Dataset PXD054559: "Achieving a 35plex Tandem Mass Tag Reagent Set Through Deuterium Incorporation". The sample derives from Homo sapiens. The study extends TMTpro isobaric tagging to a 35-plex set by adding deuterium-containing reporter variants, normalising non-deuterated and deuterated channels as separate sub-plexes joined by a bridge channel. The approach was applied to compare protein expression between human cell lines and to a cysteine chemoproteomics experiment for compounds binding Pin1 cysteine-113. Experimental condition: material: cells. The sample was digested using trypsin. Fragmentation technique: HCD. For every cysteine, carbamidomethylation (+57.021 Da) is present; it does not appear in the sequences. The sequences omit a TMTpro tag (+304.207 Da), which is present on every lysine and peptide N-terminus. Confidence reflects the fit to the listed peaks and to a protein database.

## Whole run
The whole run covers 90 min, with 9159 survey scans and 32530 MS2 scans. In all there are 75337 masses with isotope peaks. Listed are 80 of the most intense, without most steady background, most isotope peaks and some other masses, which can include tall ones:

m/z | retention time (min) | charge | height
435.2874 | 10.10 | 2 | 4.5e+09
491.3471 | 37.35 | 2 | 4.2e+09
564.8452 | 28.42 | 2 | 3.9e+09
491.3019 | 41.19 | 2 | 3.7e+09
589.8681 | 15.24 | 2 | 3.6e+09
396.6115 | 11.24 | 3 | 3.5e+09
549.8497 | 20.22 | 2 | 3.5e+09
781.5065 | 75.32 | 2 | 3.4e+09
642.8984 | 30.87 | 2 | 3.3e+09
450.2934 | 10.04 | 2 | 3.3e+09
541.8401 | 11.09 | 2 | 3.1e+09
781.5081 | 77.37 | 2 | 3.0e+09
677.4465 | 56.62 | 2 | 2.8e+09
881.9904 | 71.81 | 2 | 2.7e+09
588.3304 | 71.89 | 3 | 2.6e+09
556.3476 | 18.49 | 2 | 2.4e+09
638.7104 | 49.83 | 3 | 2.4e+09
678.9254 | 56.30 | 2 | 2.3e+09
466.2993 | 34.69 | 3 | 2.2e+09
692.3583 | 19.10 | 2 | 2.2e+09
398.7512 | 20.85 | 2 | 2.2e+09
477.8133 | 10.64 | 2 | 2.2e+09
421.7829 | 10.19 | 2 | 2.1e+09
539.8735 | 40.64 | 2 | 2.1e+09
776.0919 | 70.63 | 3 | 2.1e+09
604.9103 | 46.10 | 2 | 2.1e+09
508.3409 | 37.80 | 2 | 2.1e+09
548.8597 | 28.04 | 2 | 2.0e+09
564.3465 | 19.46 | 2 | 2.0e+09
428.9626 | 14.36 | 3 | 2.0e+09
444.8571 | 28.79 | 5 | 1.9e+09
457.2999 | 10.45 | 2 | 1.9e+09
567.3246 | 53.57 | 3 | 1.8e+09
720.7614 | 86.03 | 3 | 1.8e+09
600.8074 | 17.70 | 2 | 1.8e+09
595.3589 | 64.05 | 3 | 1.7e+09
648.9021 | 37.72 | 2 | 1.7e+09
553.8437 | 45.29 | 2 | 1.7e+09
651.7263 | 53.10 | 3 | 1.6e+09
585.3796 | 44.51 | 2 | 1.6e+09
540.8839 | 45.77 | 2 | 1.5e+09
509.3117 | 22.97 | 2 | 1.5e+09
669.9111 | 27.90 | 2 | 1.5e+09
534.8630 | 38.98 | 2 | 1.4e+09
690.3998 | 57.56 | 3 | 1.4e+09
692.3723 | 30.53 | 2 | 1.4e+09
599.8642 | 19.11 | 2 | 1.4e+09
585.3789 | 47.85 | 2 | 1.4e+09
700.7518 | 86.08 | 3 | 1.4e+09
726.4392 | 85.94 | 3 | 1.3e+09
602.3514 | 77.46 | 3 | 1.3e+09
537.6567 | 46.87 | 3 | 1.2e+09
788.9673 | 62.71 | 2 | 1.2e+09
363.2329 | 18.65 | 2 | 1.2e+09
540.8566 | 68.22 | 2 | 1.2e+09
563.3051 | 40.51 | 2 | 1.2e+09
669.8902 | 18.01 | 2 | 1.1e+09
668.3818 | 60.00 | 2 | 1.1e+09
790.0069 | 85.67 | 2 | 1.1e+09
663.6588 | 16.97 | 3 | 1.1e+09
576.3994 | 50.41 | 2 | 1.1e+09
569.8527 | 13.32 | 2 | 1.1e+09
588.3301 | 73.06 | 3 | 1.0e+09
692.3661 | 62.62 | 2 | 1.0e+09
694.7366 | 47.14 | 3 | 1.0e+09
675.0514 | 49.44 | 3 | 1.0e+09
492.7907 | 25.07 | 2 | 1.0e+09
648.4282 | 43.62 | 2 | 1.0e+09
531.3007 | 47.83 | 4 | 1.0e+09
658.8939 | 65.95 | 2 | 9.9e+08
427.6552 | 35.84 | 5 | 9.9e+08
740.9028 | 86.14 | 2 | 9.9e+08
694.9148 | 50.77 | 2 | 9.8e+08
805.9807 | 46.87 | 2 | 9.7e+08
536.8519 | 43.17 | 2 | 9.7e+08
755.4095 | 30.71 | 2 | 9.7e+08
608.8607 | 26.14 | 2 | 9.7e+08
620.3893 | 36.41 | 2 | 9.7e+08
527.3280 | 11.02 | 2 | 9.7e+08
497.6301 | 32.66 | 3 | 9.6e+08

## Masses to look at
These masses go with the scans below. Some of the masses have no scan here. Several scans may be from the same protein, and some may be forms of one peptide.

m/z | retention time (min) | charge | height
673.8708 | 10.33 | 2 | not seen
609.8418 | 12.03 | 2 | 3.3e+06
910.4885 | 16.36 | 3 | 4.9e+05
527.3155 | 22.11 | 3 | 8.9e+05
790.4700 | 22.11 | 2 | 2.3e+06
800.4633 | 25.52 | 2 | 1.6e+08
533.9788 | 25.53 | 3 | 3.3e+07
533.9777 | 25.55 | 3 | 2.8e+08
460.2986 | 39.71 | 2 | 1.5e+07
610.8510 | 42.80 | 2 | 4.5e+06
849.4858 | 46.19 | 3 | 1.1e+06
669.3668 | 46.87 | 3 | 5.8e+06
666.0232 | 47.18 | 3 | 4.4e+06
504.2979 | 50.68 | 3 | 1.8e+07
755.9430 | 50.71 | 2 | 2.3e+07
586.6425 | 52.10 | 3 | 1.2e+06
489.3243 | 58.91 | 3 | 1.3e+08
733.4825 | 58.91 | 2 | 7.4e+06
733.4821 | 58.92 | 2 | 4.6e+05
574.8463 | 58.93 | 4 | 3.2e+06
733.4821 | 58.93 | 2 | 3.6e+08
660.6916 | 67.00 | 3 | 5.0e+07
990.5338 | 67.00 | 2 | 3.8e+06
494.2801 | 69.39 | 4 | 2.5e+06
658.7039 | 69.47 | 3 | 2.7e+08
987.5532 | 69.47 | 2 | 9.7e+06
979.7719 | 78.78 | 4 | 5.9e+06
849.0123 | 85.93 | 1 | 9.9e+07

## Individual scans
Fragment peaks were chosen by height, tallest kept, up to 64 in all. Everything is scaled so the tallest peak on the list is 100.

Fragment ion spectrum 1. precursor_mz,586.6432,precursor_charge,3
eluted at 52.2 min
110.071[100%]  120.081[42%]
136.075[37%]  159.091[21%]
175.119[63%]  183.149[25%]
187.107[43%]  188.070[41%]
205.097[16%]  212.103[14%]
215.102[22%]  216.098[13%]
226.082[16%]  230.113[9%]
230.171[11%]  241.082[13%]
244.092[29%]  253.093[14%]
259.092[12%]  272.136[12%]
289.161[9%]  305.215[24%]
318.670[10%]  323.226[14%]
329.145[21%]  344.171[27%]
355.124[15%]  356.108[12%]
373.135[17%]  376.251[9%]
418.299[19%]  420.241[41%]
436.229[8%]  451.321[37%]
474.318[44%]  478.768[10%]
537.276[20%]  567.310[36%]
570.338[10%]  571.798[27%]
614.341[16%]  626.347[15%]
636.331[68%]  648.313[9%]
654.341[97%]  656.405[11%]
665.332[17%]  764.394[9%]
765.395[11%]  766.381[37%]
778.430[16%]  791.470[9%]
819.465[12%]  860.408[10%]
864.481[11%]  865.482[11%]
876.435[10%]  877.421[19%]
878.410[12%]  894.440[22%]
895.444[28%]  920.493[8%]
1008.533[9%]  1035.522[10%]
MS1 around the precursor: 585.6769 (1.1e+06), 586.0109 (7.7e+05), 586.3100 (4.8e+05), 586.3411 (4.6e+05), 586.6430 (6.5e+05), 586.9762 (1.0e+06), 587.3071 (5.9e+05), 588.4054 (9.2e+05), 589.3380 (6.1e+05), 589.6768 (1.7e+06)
Proposed peptide: DFSPLQTQTFNR
Posterior probability: 99%
Other possibilities: none close
Ion assignments: 654.341 = b3, 636.331 = b3-H2O, 175.119 = y1, 120.081 = Imm-F, 420.241 = b1, 766.381 = y6, 567.310 = b2, 305.215 = tag ion, 894.440 = y7, 537.276 = y4, 877.421 = y7-NH3, 665.332 = y5, 626.347 = a3, 272.136 = y2-NH3, 865.482 = b5 isotope, 864.481 = b5, 876.435 = y7-H2O, 648.313 = y5-NH3, 289.161 = y2, 436.229 = y3

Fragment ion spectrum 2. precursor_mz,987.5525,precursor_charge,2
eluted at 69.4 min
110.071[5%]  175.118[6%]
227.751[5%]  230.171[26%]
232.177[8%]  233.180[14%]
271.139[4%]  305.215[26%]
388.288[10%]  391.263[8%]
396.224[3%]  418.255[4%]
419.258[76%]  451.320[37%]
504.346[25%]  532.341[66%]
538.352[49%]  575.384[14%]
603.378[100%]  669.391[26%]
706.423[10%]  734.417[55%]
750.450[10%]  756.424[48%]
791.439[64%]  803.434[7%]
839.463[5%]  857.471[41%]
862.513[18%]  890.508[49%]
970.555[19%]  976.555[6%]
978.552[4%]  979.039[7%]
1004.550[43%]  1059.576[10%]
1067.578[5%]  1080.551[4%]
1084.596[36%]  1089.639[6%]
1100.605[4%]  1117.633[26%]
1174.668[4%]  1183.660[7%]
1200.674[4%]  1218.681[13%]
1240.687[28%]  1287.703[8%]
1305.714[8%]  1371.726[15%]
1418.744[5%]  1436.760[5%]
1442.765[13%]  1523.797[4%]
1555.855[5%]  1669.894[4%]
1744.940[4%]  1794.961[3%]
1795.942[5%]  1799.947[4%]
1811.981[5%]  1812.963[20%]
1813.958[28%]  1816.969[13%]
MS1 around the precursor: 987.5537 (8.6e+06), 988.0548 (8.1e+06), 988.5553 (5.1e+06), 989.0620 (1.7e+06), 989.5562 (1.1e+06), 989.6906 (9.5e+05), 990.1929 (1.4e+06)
Proposed peptide: NLAMGVNLTSMSK
Posterior probability: 99%
Other possibilities: none close
Ion assignments: 603.378 = b3, 419.258 = b1, 532.341 = b2, 791.439 = b5, 734.417 = b4, 538.352 = y2, 890.508 = b6, 756.424 = y4, 1004.550 = b7, 857.471 = y5, 451.320 = y1, 1084.596 = y7, 1240.687 = y9, 1117.633 = b8, 669.391 = y3, 305.215 = tag ion, 504.346 = a2, 970.555 = y6, 862.513 = a6, 1371.726 = y10, 575.384 = a3, 1442.765 = y11, 1218.681 = b9, 706.423 = a4, 391.263 = a1, 1305.714 = b10, 1287.703 = b10-H2O, 1183.660 = y8, 979.039 = precursor-NH3++, 1089.639 = a8, 976.555 = a7, 1067.578 = y7-NH3, 839.463 = y5-H2O, 1418.744 = b11-H2O, 1555.855 = y12, 1436.760 = b11, 1200.674 = b9-H2O, 978.552 = precursor-H2O++, 271.139 = GVN internal, 1523.797 = b12, 1100.605 = b8-NH3

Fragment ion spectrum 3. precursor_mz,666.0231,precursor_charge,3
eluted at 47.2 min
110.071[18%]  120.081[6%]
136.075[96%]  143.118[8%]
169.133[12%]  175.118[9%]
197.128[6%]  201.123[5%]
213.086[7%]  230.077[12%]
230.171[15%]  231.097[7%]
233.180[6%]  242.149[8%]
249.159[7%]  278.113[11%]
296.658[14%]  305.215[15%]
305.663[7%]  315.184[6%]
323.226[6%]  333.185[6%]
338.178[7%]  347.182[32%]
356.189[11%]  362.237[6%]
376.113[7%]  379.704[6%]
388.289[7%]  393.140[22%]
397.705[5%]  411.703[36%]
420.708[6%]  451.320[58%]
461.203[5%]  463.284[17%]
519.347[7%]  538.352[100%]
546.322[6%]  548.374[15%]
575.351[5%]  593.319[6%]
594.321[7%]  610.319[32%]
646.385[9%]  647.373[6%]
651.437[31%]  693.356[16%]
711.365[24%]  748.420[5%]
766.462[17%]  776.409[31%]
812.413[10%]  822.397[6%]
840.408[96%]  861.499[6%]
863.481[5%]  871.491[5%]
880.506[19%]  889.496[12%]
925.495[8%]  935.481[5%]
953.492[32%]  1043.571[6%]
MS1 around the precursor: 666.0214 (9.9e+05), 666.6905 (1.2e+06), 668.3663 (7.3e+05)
Proposed peptide: GTM[Oxidation]TEIYNDLSK
Posterior probability: 99%
Other possibilities: none close
Ion assignments: 538.352 = y2, 136.075 = Imm-Y, 840.408 = b5, 451.320 = y1, 953.492 = b6, 610.319 = b3, 776.409 = b5-CH4SO, 651.437 = y3, 711.365 = b4, 393.140 = YND internal, 880.506 = y5, 766.462 = y4, 463.284 = b2, 693.356 = b4-H2O, 305.215 = tag ion, 889.496 = b6-CH4SO, 230.077 = ND internal, 278.113 = YN internal, 812.413 = a5, 925.495 = a6, 231.097 = TE internal, 213.086 = TE-H2O internal, 546.322 = b3-CH4SO, 362.237 = b1, 822.397 = b5-H2O, 1043.571 = y6, 647.373 = b4-CH4SO, 201.123 = LS internal, 935.481 = b6-H2O, 863.481 = y5-NH3

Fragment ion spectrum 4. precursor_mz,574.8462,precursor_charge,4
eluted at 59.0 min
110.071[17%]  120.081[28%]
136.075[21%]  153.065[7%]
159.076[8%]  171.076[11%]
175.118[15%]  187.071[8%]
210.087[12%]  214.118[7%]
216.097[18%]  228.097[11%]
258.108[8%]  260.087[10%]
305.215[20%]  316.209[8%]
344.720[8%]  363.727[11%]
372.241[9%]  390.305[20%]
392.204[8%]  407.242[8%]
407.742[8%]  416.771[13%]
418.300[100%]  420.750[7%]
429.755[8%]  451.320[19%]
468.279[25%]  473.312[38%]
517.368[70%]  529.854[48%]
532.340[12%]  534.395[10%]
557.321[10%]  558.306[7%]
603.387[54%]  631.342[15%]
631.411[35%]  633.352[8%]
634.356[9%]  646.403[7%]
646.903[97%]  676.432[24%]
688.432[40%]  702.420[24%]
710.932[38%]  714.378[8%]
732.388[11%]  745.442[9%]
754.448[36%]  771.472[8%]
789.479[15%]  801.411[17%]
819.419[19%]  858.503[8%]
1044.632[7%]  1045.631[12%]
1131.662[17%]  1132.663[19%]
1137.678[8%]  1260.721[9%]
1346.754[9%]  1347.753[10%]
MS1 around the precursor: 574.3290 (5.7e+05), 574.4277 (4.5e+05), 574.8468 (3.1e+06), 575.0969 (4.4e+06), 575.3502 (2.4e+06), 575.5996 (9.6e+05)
Proposed peptide: LVNGTSQSFIIRPQK
Posterior probability: 99%
Other possibilities: none close
Ion assignments: 418.300 = b1, 646.903 = y8++, 517.368 = b2, 603.387 = y7++, 529.854 = y6++, 688.432 = b4, 710.932 = y9++, 473.312 = y5++, 754.448 = y10++, 631.411 = b3, 120.081 = Imm-F, 676.432 = y3, 702.420 = y9-NH3++, 390.305 = a1, 305.215 = tag ion, 451.320 = y1, 216.097 = SQ internal, 789.479 = b5, 416.771 = y4++, 745.442 = y10-H2O++, 771.472 = b5-H2O, 858.503 = b6-H2O, 159.076 = GT internal, 214.118 = VN internal

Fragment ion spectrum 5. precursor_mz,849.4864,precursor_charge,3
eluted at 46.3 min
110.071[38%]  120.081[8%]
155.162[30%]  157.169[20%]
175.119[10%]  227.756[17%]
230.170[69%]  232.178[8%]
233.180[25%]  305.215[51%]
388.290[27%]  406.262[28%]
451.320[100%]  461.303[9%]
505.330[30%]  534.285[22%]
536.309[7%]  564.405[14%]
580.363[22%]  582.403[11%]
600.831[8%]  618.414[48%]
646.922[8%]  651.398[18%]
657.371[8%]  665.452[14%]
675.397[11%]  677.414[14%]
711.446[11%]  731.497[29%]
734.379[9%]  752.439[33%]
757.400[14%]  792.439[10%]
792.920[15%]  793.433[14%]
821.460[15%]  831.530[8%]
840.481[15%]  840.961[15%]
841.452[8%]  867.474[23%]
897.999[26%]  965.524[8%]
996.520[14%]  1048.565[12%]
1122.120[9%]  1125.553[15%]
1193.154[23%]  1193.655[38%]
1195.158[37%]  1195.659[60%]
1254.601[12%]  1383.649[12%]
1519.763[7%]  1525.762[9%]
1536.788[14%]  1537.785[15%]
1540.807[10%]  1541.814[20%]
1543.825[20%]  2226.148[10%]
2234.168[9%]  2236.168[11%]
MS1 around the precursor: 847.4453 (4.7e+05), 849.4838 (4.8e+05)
Proposed peptide: TVIIKEEEEDTAEK
Posterior probability: 99%
Other possibilities: none close
Ion assignments: 451.320 = y1, 305.215 = tag ion, 618.414 = b3, 505.330 = b2, 731.497 = b4, 406.262 = b1, 897.999 = b10++, 867.474 = y5, 580.363 = y2, 651.398 = y3, 1125.553 = y7, 840.481 = b9++, 996.520 = y6, 1383.649 = y9, 1048.565 = b13++, 1254.601 = y8, 582.403 = b5++, 711.446 = b7++, 646.922 = b6++

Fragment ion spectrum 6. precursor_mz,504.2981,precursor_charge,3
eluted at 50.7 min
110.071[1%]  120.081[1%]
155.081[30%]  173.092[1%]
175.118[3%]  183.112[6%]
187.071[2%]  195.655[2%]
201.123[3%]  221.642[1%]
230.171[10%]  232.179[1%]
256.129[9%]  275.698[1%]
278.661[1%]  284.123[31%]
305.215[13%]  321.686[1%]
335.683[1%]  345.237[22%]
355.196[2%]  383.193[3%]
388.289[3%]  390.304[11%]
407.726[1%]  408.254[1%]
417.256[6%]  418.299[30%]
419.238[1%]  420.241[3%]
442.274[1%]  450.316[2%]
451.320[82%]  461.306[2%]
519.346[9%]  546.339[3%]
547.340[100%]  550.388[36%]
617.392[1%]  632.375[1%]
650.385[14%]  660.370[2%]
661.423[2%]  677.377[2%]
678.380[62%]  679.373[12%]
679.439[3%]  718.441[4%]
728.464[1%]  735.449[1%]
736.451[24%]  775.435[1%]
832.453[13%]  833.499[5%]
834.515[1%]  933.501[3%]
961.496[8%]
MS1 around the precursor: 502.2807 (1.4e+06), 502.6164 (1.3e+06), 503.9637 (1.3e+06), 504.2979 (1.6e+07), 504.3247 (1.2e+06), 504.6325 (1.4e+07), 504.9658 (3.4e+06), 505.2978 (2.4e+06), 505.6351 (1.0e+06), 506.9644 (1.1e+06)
Proposed peptide: IEMPGEVK
Posterior probability: 99%
Other possibilities: none close
Ion assignments: 547.340 = b2, 451.320 = y1, 678.380 = b3, 550.388 = y2, 284.123 = PGE internal, 155.081 = PG internal, 418.299 = b1, 736.451 = y4, 650.385 = a3, 305.215 = tag ion, 832.453 = b5, 390.304 = a1, 519.346 = a2, 961.496 = b6, 417.256 = y5++, 833.499 = y5, 718.441 = y4-H2O, 933.501 = a6, 383.193 = PGEV internal, 661.423 = y3-H2O, 660.370 = b3-H2O, 187.071 = GE internal, 408.254 = y5-H2O++, 275.698 = y2++, 775.435 = b4

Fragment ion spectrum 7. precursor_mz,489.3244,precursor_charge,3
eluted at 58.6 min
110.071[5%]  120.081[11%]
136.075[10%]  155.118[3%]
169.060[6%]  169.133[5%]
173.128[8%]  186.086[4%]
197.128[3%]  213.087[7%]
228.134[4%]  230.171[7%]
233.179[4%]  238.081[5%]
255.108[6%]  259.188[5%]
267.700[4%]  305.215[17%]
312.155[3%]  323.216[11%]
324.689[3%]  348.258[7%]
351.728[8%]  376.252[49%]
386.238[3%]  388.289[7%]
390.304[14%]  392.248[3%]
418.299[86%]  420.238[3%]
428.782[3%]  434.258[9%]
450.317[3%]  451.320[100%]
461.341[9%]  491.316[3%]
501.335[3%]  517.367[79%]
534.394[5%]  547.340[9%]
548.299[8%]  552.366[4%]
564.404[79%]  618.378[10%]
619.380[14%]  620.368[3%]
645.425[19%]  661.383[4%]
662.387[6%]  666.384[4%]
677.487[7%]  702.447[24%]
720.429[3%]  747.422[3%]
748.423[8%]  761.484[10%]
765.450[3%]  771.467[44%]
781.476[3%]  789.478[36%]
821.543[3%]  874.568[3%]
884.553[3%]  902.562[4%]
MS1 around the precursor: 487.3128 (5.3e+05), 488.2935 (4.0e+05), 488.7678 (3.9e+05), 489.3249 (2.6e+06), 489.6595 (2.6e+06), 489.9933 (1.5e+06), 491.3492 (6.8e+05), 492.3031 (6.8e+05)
Proposed peptide: LVQGSILK
Posterior probability: 99%
Other possibilities: none close
Ion assignments: 451.320 = y1, 418.299 = b1, 564.404 = y2, 517.367 = b2, 771.467 = b5-H2O, 789.478 = b5, 702.447 = b4, 645.425 = b3, 305.215 = tag ion, 390.304 = a1, 761.484 = a5, 677.487 = y3, 186.086 = QG internal, 902.562 = b6, 228.134 = VQ internal, 821.543 = y5, 884.553 = b6-H2O, 874.568 = a6

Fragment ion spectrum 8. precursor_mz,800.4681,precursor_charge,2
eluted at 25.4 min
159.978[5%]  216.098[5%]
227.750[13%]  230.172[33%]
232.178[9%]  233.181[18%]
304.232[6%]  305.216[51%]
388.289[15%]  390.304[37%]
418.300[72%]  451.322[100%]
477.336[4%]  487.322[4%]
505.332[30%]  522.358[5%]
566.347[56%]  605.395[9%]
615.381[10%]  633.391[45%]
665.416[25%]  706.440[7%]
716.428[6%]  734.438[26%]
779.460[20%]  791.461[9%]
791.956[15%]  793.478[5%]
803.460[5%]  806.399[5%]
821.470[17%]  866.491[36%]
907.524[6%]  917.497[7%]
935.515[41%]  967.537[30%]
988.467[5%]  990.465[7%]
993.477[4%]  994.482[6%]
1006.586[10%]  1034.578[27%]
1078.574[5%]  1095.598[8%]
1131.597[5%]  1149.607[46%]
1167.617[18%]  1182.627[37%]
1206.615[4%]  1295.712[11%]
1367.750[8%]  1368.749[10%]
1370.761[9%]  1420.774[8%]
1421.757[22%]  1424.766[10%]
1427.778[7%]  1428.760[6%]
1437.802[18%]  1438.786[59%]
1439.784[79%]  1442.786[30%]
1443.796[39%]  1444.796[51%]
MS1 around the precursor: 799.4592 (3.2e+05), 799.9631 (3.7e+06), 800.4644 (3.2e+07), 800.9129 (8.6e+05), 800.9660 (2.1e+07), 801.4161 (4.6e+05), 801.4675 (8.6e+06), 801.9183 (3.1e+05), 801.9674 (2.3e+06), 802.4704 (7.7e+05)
Proposed peptide: LSQTSNVDK
Posterior probability: 90%
Other possibilities: none close
Ion assignments: 451.322 = y1, 418.300 = b1, 566.347 = y2, 305.216 = tag ion, 1149.607 = b8, 633.391 = b3, 935.515 = b6, 1182.627 = y8, 390.304 = a1, 866.491 = y5, 505.332 = b2, 967.537 = y6, 1034.578 = b7, 734.438 = b4, 665.416 = y3, 779.460 = y4, 821.470 = b5, 791.956 = precursor-NH3++, 1006.586 = a7, 615.381 = b3-H2O, 791.461 = precursor-H2O++, 605.395 = a3, 1095.598 = y7, 706.440 = a4, 917.497 = b6-H2O, 907.524 = a6, 716.428 = b4-H2O, 803.460 = b5-H2O, 216.098 = SQ internal, 1078.574 = y7-NH3, 793.478 = a5, 1131.597 = b8-H2O, 477.336 = a2, 487.322 = b2-H2O

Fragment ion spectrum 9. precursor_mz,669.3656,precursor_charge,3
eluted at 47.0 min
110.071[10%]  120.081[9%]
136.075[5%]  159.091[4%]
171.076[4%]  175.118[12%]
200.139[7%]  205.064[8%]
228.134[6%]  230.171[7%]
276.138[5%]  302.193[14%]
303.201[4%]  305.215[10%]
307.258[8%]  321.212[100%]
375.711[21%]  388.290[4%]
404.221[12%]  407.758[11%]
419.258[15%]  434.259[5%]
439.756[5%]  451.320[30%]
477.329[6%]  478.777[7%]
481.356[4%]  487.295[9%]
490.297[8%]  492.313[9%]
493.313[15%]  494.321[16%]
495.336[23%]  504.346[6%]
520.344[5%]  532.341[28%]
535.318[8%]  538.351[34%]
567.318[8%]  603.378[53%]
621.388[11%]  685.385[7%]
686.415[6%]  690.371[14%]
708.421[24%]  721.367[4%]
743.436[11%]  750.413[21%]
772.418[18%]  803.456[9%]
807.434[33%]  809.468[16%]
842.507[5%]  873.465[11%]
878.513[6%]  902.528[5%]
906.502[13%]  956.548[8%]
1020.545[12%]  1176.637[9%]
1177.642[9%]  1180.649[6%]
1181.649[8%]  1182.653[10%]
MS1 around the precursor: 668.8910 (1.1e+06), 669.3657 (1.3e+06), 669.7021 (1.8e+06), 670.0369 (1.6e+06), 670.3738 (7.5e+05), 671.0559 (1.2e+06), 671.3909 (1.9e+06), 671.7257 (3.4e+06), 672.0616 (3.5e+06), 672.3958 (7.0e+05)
Compared with scan 2, this peptide measures about 31.98 Da heavier. Recurring here: scan 2's b1, b2, b3, y1 and y2.
Proposed peptide: NLAM[Oxidation]GVNLTSM[Oxidation]SK
Posterior probability: 99%
Other possibilities: none close
Ion assignments: 603.378 = b3, 538.351 = y2, 807.434 = b5, 451.320 = y1, 532.341 = b2, 708.421 = y4-CH4SO, 750.413 = b4, 772.418 = y4, 809.468 = y5-CH4SO, 419.258 = b1, 906.502 = b6, 1020.545 = b7, 743.436 = b5-CH4SO, 873.465 = y5, 621.388 = y3-CH4SO, 1182.653 = y8-H2O isotope, 305.215 = tag ion, 1181.649 = y8-H2O, 956.548 = b7-CH4SO, 685.385 = y3, 878.513 = a6, 686.415 = b4-CH4SO, 504.346 = a2, 842.507 = b6-CH4SO, 520.344 = y2-H2O

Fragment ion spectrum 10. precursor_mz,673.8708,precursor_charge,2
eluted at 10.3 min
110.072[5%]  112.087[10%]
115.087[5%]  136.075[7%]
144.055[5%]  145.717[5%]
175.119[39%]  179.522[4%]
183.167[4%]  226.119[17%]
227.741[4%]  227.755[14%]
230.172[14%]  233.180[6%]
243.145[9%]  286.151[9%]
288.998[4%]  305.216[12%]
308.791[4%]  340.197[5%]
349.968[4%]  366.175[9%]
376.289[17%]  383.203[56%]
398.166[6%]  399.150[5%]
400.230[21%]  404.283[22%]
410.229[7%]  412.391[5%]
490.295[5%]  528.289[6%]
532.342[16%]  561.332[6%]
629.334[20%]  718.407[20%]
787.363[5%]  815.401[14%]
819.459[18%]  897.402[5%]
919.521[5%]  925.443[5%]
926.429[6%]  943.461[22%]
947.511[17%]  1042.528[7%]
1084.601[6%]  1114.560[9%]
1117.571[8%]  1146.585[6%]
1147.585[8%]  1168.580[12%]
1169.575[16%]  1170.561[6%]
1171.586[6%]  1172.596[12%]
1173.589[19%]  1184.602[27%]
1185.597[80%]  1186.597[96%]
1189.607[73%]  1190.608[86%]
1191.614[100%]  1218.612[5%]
Proposed peptide: VQGETQPQR
Posterior probability: 99%
Other possibilities: none close
Ion assignments: 383.203 = y3-NH3, 175.119 = y1, 943.461 = y8, 404.283 = b1, 400.230 = y3, 629.334 = y5, 718.407 = b4, 819.459 = b5, 947.511 = b6, 376.289 = a1, 532.342 = b2, 815.401 = y7, 305.216 = tag ion, 112.087 = Imm-R-NH3, 286.151 = y2-NH3, 926.429 = y8-NH3, 528.289 = y4, 925.443 = y8-H2O, 919.521 = a6

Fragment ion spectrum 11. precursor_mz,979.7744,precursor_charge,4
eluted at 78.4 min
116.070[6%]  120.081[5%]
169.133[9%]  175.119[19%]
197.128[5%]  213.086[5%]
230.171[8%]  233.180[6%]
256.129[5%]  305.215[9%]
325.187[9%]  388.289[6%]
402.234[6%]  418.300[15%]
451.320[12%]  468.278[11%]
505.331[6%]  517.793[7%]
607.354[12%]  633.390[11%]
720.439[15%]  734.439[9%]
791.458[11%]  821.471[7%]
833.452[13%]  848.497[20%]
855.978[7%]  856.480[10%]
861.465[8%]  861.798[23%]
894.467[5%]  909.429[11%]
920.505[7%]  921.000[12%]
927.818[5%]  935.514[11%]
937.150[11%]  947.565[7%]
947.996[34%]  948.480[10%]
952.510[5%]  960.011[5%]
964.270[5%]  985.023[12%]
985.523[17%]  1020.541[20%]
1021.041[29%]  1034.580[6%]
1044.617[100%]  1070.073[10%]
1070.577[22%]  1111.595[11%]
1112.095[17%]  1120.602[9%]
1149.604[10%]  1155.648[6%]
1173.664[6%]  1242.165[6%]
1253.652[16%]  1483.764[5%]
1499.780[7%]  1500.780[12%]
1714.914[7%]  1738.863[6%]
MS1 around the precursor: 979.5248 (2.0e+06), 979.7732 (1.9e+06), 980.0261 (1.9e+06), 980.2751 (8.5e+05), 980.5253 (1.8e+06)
Relative to scan 8, this peptide measures about 2316.15 Da heavier. Shared peaks include scan 8's b1, b2, b3, b4, b5, b6, b7 and b8.
Proposed peptide: LSQTSNVDKEEEAVTIEM[Oxidation]NEPVQLTFALR
Posterior probability: 90%
Other possibilities: none close
Ion assignments: 1044.617 = y9, 1021.041 = b13++ isotope, 1070.577 = b14++ isotope, 848.497 = y7, 1020.541 = b13++, 175.119 = y1, 1112.095 = b15-NH3++, 985.523 = b12++ isotope, 418.300 = b1, 720.439 = y6, 921.000 = b11++ isotope, 607.354 = y5, 985.023 = b12++, 1111.595 = b15-H2O++, 791.458 = b9++, 935.514 = b6, 633.390 = b3, 856.480 = b10++ isotope, 1070.073 = b14++, 1149.604 = b8, 325.187 = PVQ internal, 305.215 = tag ion, 734.439 = b4, 1120.602 = b15++, 169.133 = PV-CO internal, 947.565 = y8, 855.978 = b10++, 920.505 = b11++, 821.471 = b5, 1499.780 = y13-CH4SO, 505.331 = b2, 1155.648 = y10-H2O, 1173.664 = y10, 1034.580 = b7, 197.128 = PV internal, 120.081 = Imm-F

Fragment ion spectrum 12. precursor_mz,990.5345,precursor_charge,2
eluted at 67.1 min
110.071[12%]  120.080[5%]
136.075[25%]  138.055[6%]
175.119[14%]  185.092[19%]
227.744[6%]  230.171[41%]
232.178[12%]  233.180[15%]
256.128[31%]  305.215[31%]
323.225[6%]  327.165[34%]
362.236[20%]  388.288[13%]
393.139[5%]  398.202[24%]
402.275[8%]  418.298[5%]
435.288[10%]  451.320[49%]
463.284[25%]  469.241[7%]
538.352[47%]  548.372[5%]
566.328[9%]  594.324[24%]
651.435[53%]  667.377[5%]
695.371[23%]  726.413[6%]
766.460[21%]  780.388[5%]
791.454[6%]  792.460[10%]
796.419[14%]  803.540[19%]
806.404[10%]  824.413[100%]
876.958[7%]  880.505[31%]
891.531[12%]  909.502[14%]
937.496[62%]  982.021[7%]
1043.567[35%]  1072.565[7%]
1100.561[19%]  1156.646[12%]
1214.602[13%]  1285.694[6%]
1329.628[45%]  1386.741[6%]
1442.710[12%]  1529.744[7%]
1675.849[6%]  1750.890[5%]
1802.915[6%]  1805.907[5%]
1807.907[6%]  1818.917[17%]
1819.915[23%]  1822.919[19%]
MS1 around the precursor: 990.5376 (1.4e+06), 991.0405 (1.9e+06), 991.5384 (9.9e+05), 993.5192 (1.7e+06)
Relative to scan 3, the neutral mass is about 15.99 Da lighter. Recurring here: scan 3's b1, b2, y1, y2, y3, y4, y5 and y6. Shifted by that mass: that scan's b3 to 594.324, b4 to 695.371, b5 to 824.413, b6 to 937.496.
Proposed peptide: GTMTEIYNDLSK
Posterior probability: 99%
Other possibilities: none close
Ion assignments: 824.413 = b5, 937.496 = b6, 651.435 = y3, 451.320 = y1, 538.352 = y2, 1329.628 = b9, 1043.567 = y6, 880.505 = y5, 305.215 = tag ion, 463.284 = b2, 136.075 = Imm-Y, 594.324 = b3, 695.371 = b4, 766.460 = y4, 362.236 = b1, 1100.561 = b7, 796.419 = a5, 909.502 = a6, 1214.602 = b8, 1156.646 = y7, 1442.710 = b10, 806.404 = b5-H2O, 435.288 = a2, 566.328 = a3, 1072.565 = a7, 982.021 = precursor-NH3++, 1529.744 = b11, 1285.694 = y8, 1386.741 = y9, 667.377 = a4, 393.139 = YND internal

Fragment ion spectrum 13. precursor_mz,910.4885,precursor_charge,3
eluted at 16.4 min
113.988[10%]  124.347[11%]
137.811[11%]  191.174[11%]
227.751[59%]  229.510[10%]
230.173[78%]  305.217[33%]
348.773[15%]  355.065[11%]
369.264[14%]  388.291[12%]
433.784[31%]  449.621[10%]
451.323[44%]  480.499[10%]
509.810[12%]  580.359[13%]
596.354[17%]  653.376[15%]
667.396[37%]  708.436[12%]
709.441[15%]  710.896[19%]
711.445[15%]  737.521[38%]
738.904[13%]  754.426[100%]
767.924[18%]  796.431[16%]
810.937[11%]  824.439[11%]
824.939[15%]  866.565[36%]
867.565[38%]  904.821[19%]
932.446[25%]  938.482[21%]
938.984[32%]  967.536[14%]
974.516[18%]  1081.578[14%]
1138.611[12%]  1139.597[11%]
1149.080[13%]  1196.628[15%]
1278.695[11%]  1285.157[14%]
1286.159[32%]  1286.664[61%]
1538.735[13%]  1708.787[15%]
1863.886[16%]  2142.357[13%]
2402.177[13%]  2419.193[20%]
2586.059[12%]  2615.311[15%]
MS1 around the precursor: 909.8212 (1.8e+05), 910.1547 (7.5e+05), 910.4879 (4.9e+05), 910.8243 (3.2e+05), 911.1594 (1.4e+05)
Proposed peptide: KEPGGGGGGGGGGGGGGGGVSSEK at M+1
Posterior probability: 99%
Other possibilities: none close
Ion assignments: 754.426 = y4, 451.323 = y1, 737.521 = b1, 867.565 = b2 isotope, 667.396 = y3, 866.565 = b2, 305.217 = tag ion, 938.984 = b19++ isotope, 433.784 = b2++, 938.482 = b19++, 596.354 = b7++, 653.376 = b9++, 1708.787 = y20, 824.939 = b15++ isotope, 369.264 = b1++, 1081.578 = y9, 967.536 = y7, 580.359 = y2, 738.904 = b12++, 1138.611 = y10, 824.439 = b15++

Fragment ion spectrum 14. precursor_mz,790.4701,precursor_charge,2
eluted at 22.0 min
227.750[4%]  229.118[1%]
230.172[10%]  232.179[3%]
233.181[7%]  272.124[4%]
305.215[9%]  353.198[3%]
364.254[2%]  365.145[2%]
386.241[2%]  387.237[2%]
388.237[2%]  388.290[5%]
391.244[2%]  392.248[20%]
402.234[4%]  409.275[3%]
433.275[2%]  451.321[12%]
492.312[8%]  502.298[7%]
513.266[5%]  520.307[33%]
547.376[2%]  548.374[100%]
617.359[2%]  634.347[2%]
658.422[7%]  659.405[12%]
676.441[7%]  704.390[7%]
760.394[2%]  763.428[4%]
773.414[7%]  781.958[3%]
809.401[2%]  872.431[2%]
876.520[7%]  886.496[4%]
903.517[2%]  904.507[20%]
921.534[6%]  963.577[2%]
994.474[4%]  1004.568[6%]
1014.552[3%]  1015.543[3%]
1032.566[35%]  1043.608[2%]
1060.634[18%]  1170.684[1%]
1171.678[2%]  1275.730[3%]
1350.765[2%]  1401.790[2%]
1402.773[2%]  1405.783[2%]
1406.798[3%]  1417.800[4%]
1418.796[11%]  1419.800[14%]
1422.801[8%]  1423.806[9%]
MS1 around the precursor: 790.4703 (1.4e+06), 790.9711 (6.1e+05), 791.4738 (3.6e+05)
Proposed peptide: SQPSSLQPK
Posterior probability: 99%
Other possibilities: none close
Ion assignments: 548.374 = y2, 1032.566 = b7, 520.307 = b2, 392.248 = b1, 904.507 = b6, 1060.634 = y7, 659.405 = y3-NH3, 451.321 = y1, 305.215 = tag ion, 492.312 = a2, 658.422 = y3-H2O, 704.390 = b4, 502.298 = b2-H2O, 773.414 = b5-H2O, 1004.568 = a7, 513.266 = PSSLQ internal, 886.496 = b6-H2O, 272.124 = PSS internal, 1014.552 = b7-H2O, 781.958 = precursor-NH3++, 1015.543 = b7-NH3, 1043.608 = y7-NH3, 963.577 = y6, 364.254 = a1, 1171.678 = y8-H2O isotope, 617.359 = b3, 1170.684 = y8-H2O

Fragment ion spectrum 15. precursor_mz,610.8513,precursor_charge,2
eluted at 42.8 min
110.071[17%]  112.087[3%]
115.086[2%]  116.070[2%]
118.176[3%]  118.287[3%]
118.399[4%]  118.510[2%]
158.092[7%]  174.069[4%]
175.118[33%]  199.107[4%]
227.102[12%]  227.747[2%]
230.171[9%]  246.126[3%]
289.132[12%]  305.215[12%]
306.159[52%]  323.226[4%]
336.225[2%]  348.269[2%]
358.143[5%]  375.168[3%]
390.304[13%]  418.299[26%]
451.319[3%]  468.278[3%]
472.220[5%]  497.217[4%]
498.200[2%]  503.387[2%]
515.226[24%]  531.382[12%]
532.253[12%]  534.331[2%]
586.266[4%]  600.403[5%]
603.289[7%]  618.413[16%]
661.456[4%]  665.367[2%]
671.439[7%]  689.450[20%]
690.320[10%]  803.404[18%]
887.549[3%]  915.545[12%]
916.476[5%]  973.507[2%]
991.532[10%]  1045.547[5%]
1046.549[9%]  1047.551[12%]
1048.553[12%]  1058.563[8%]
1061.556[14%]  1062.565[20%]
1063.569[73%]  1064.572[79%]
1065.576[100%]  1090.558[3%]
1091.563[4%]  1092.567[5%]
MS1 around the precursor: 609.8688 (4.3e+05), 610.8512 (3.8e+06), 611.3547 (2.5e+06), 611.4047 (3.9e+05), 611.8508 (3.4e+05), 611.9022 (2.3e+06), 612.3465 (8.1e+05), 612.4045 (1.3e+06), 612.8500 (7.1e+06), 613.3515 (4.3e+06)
Proposed peptide: IISAPEMR
Posterior probability: 99%
Other possibilities: none close
Ion assignments: 306.159 = y2, 175.118 = y1, 418.299 = b1, 515.226 = y4-NH3, 689.450 = b4, 803.404 = y7, 618.413 = b3, 390.304 = a1, 531.382 = b2, 305.215 = tag ion, 532.253 = y4, 915.545 = b6, 289.132 = y2-NH3, 690.320 = y6, 158.092 = y1-NH3, 603.289 = y5, 671.439 = b4-H2O, 600.403 = b3-H2O, 358.143 = PEM internal, 586.266 = y5-NH3, 661.456 = a4, 112.087 = Imm-R-NH3, 887.549 = a6, 503.387 = a2

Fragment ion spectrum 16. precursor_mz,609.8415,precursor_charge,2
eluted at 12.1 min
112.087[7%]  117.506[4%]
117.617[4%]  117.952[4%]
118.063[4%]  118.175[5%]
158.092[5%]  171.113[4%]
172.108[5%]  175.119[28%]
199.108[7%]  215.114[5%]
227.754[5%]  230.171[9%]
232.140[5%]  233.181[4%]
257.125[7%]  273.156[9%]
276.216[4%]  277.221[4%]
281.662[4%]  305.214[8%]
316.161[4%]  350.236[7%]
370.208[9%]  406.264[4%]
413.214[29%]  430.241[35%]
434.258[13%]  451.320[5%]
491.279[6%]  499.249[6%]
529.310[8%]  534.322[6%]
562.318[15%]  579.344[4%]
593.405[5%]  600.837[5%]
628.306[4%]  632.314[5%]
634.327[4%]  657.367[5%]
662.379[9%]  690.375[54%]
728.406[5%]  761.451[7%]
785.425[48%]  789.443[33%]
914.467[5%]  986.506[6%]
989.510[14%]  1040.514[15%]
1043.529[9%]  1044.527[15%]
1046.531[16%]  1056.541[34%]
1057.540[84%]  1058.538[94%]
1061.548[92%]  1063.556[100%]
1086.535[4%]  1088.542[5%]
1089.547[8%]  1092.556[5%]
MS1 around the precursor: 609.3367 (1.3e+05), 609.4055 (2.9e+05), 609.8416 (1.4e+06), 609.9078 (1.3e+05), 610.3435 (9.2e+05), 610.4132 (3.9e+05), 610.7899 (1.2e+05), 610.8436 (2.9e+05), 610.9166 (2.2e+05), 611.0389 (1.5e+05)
Proposed peptide: EGAQVPTGR
Posterior probability: 99%
Other possibilities: none close
Ion assignments: 690.375 = b4, 785.425 = y8, 430.241 = y4, 789.443 = b5, 413.214 = y4-NH3, 175.119 = y1, 562.318 = b3, 434.258 = b1, 662.379 = a4, 529.310 = y5, 305.214 = tag ion, 257.125 = GAQ internal, 761.451 = a5, 112.087 = Imm-R-NH3, 491.279 = b2, 534.322 = a3, 215.114 = y2-NH3, 728.406 = y7, 657.367 = y6, 232.140 = y2, 158.092 = y1-NH3, 600.837 = precursor-H2O++, 406.264 = a1, 316.161 = y3-NH3

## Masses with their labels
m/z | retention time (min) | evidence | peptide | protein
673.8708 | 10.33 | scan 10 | VQGETQPQR | MDC1
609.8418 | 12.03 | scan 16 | EGAQVPTGR | MDC1
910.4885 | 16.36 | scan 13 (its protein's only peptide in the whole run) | KEPGGGGGGGGGGGGGGGGVSSEK at M+1 | ZNF503 (rests on one peptide)
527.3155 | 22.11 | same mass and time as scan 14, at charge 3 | SQPSSLQPK | UBAP2
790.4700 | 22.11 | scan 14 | SQPSSLQPK | UBAP2
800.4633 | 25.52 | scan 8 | LSQTSNVDK | PCNA
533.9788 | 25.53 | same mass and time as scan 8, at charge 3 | LSQTSNVDK | PCNA
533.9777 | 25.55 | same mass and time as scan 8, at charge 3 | LSQTSNVDK | PCNA
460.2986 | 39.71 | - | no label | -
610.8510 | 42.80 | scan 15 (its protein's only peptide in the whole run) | IISAPEMR | IGFBP5 (rests on one peptide)
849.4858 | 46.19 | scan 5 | TVIIKEEEEDTAEK | MDC1
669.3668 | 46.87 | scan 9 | NLAM[Oxidation]GVNLTSM[Oxidation]SK | PCNA
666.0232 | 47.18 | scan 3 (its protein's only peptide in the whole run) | GTM[Oxidation]TEIYNDLSK | ZMYND8 (rests on one peptide)
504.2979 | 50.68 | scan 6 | IEMPGEVK | ALDH1A2
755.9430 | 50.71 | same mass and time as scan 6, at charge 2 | IEMPGEVK | ALDH1A2
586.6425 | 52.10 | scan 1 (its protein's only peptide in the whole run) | DFSPLQTQTFNR | ARHGAP11A (rests on one peptide)
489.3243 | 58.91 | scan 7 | LVQGSILK | PCNA
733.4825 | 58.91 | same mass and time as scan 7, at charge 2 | LVQGSILK | PCNA
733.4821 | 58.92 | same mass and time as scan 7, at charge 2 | LVQGSILK | PCNA
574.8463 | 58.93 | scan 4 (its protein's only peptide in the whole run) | LVNGTSQSFIIRPQK | PTK2 (rests on one peptide)
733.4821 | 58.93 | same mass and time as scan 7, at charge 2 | LVQGSILK | PCNA
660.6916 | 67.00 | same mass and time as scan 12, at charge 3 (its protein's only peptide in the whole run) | GTMTEIYNDLSK | ZMYND8 (rests on one peptide)
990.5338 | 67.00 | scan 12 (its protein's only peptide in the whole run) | GTMTEIYNDLSK | ZMYND8 (rests on one peptide)
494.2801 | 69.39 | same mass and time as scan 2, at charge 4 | NLAMGVNLTSMSK | PCNA
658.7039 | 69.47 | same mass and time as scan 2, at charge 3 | NLAMGVNLTSMSK | PCNA
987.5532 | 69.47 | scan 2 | NLAMGVNLTSMSK | PCNA
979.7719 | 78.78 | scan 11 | LSQTSNVDKEEEAVTIEM[Oxidation]NEPVQLTFALR | PCNA
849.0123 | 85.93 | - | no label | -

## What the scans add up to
- Scans 2, 7, 8, 9 and 11: 4 peptides of Proliferating cell nuclear antigen (PCNA, P12004). These scans cover residues 6-13, 65-77 and 182-210 of its 261 residues.
- Scans 5, 10 and 16: 3 peptides of Mediator of DNA damage checkpoint protein 1 (MDC1, Q14676). These scans cover residues 153-161, 664-672 and 1836-1849 of its 2089 residues.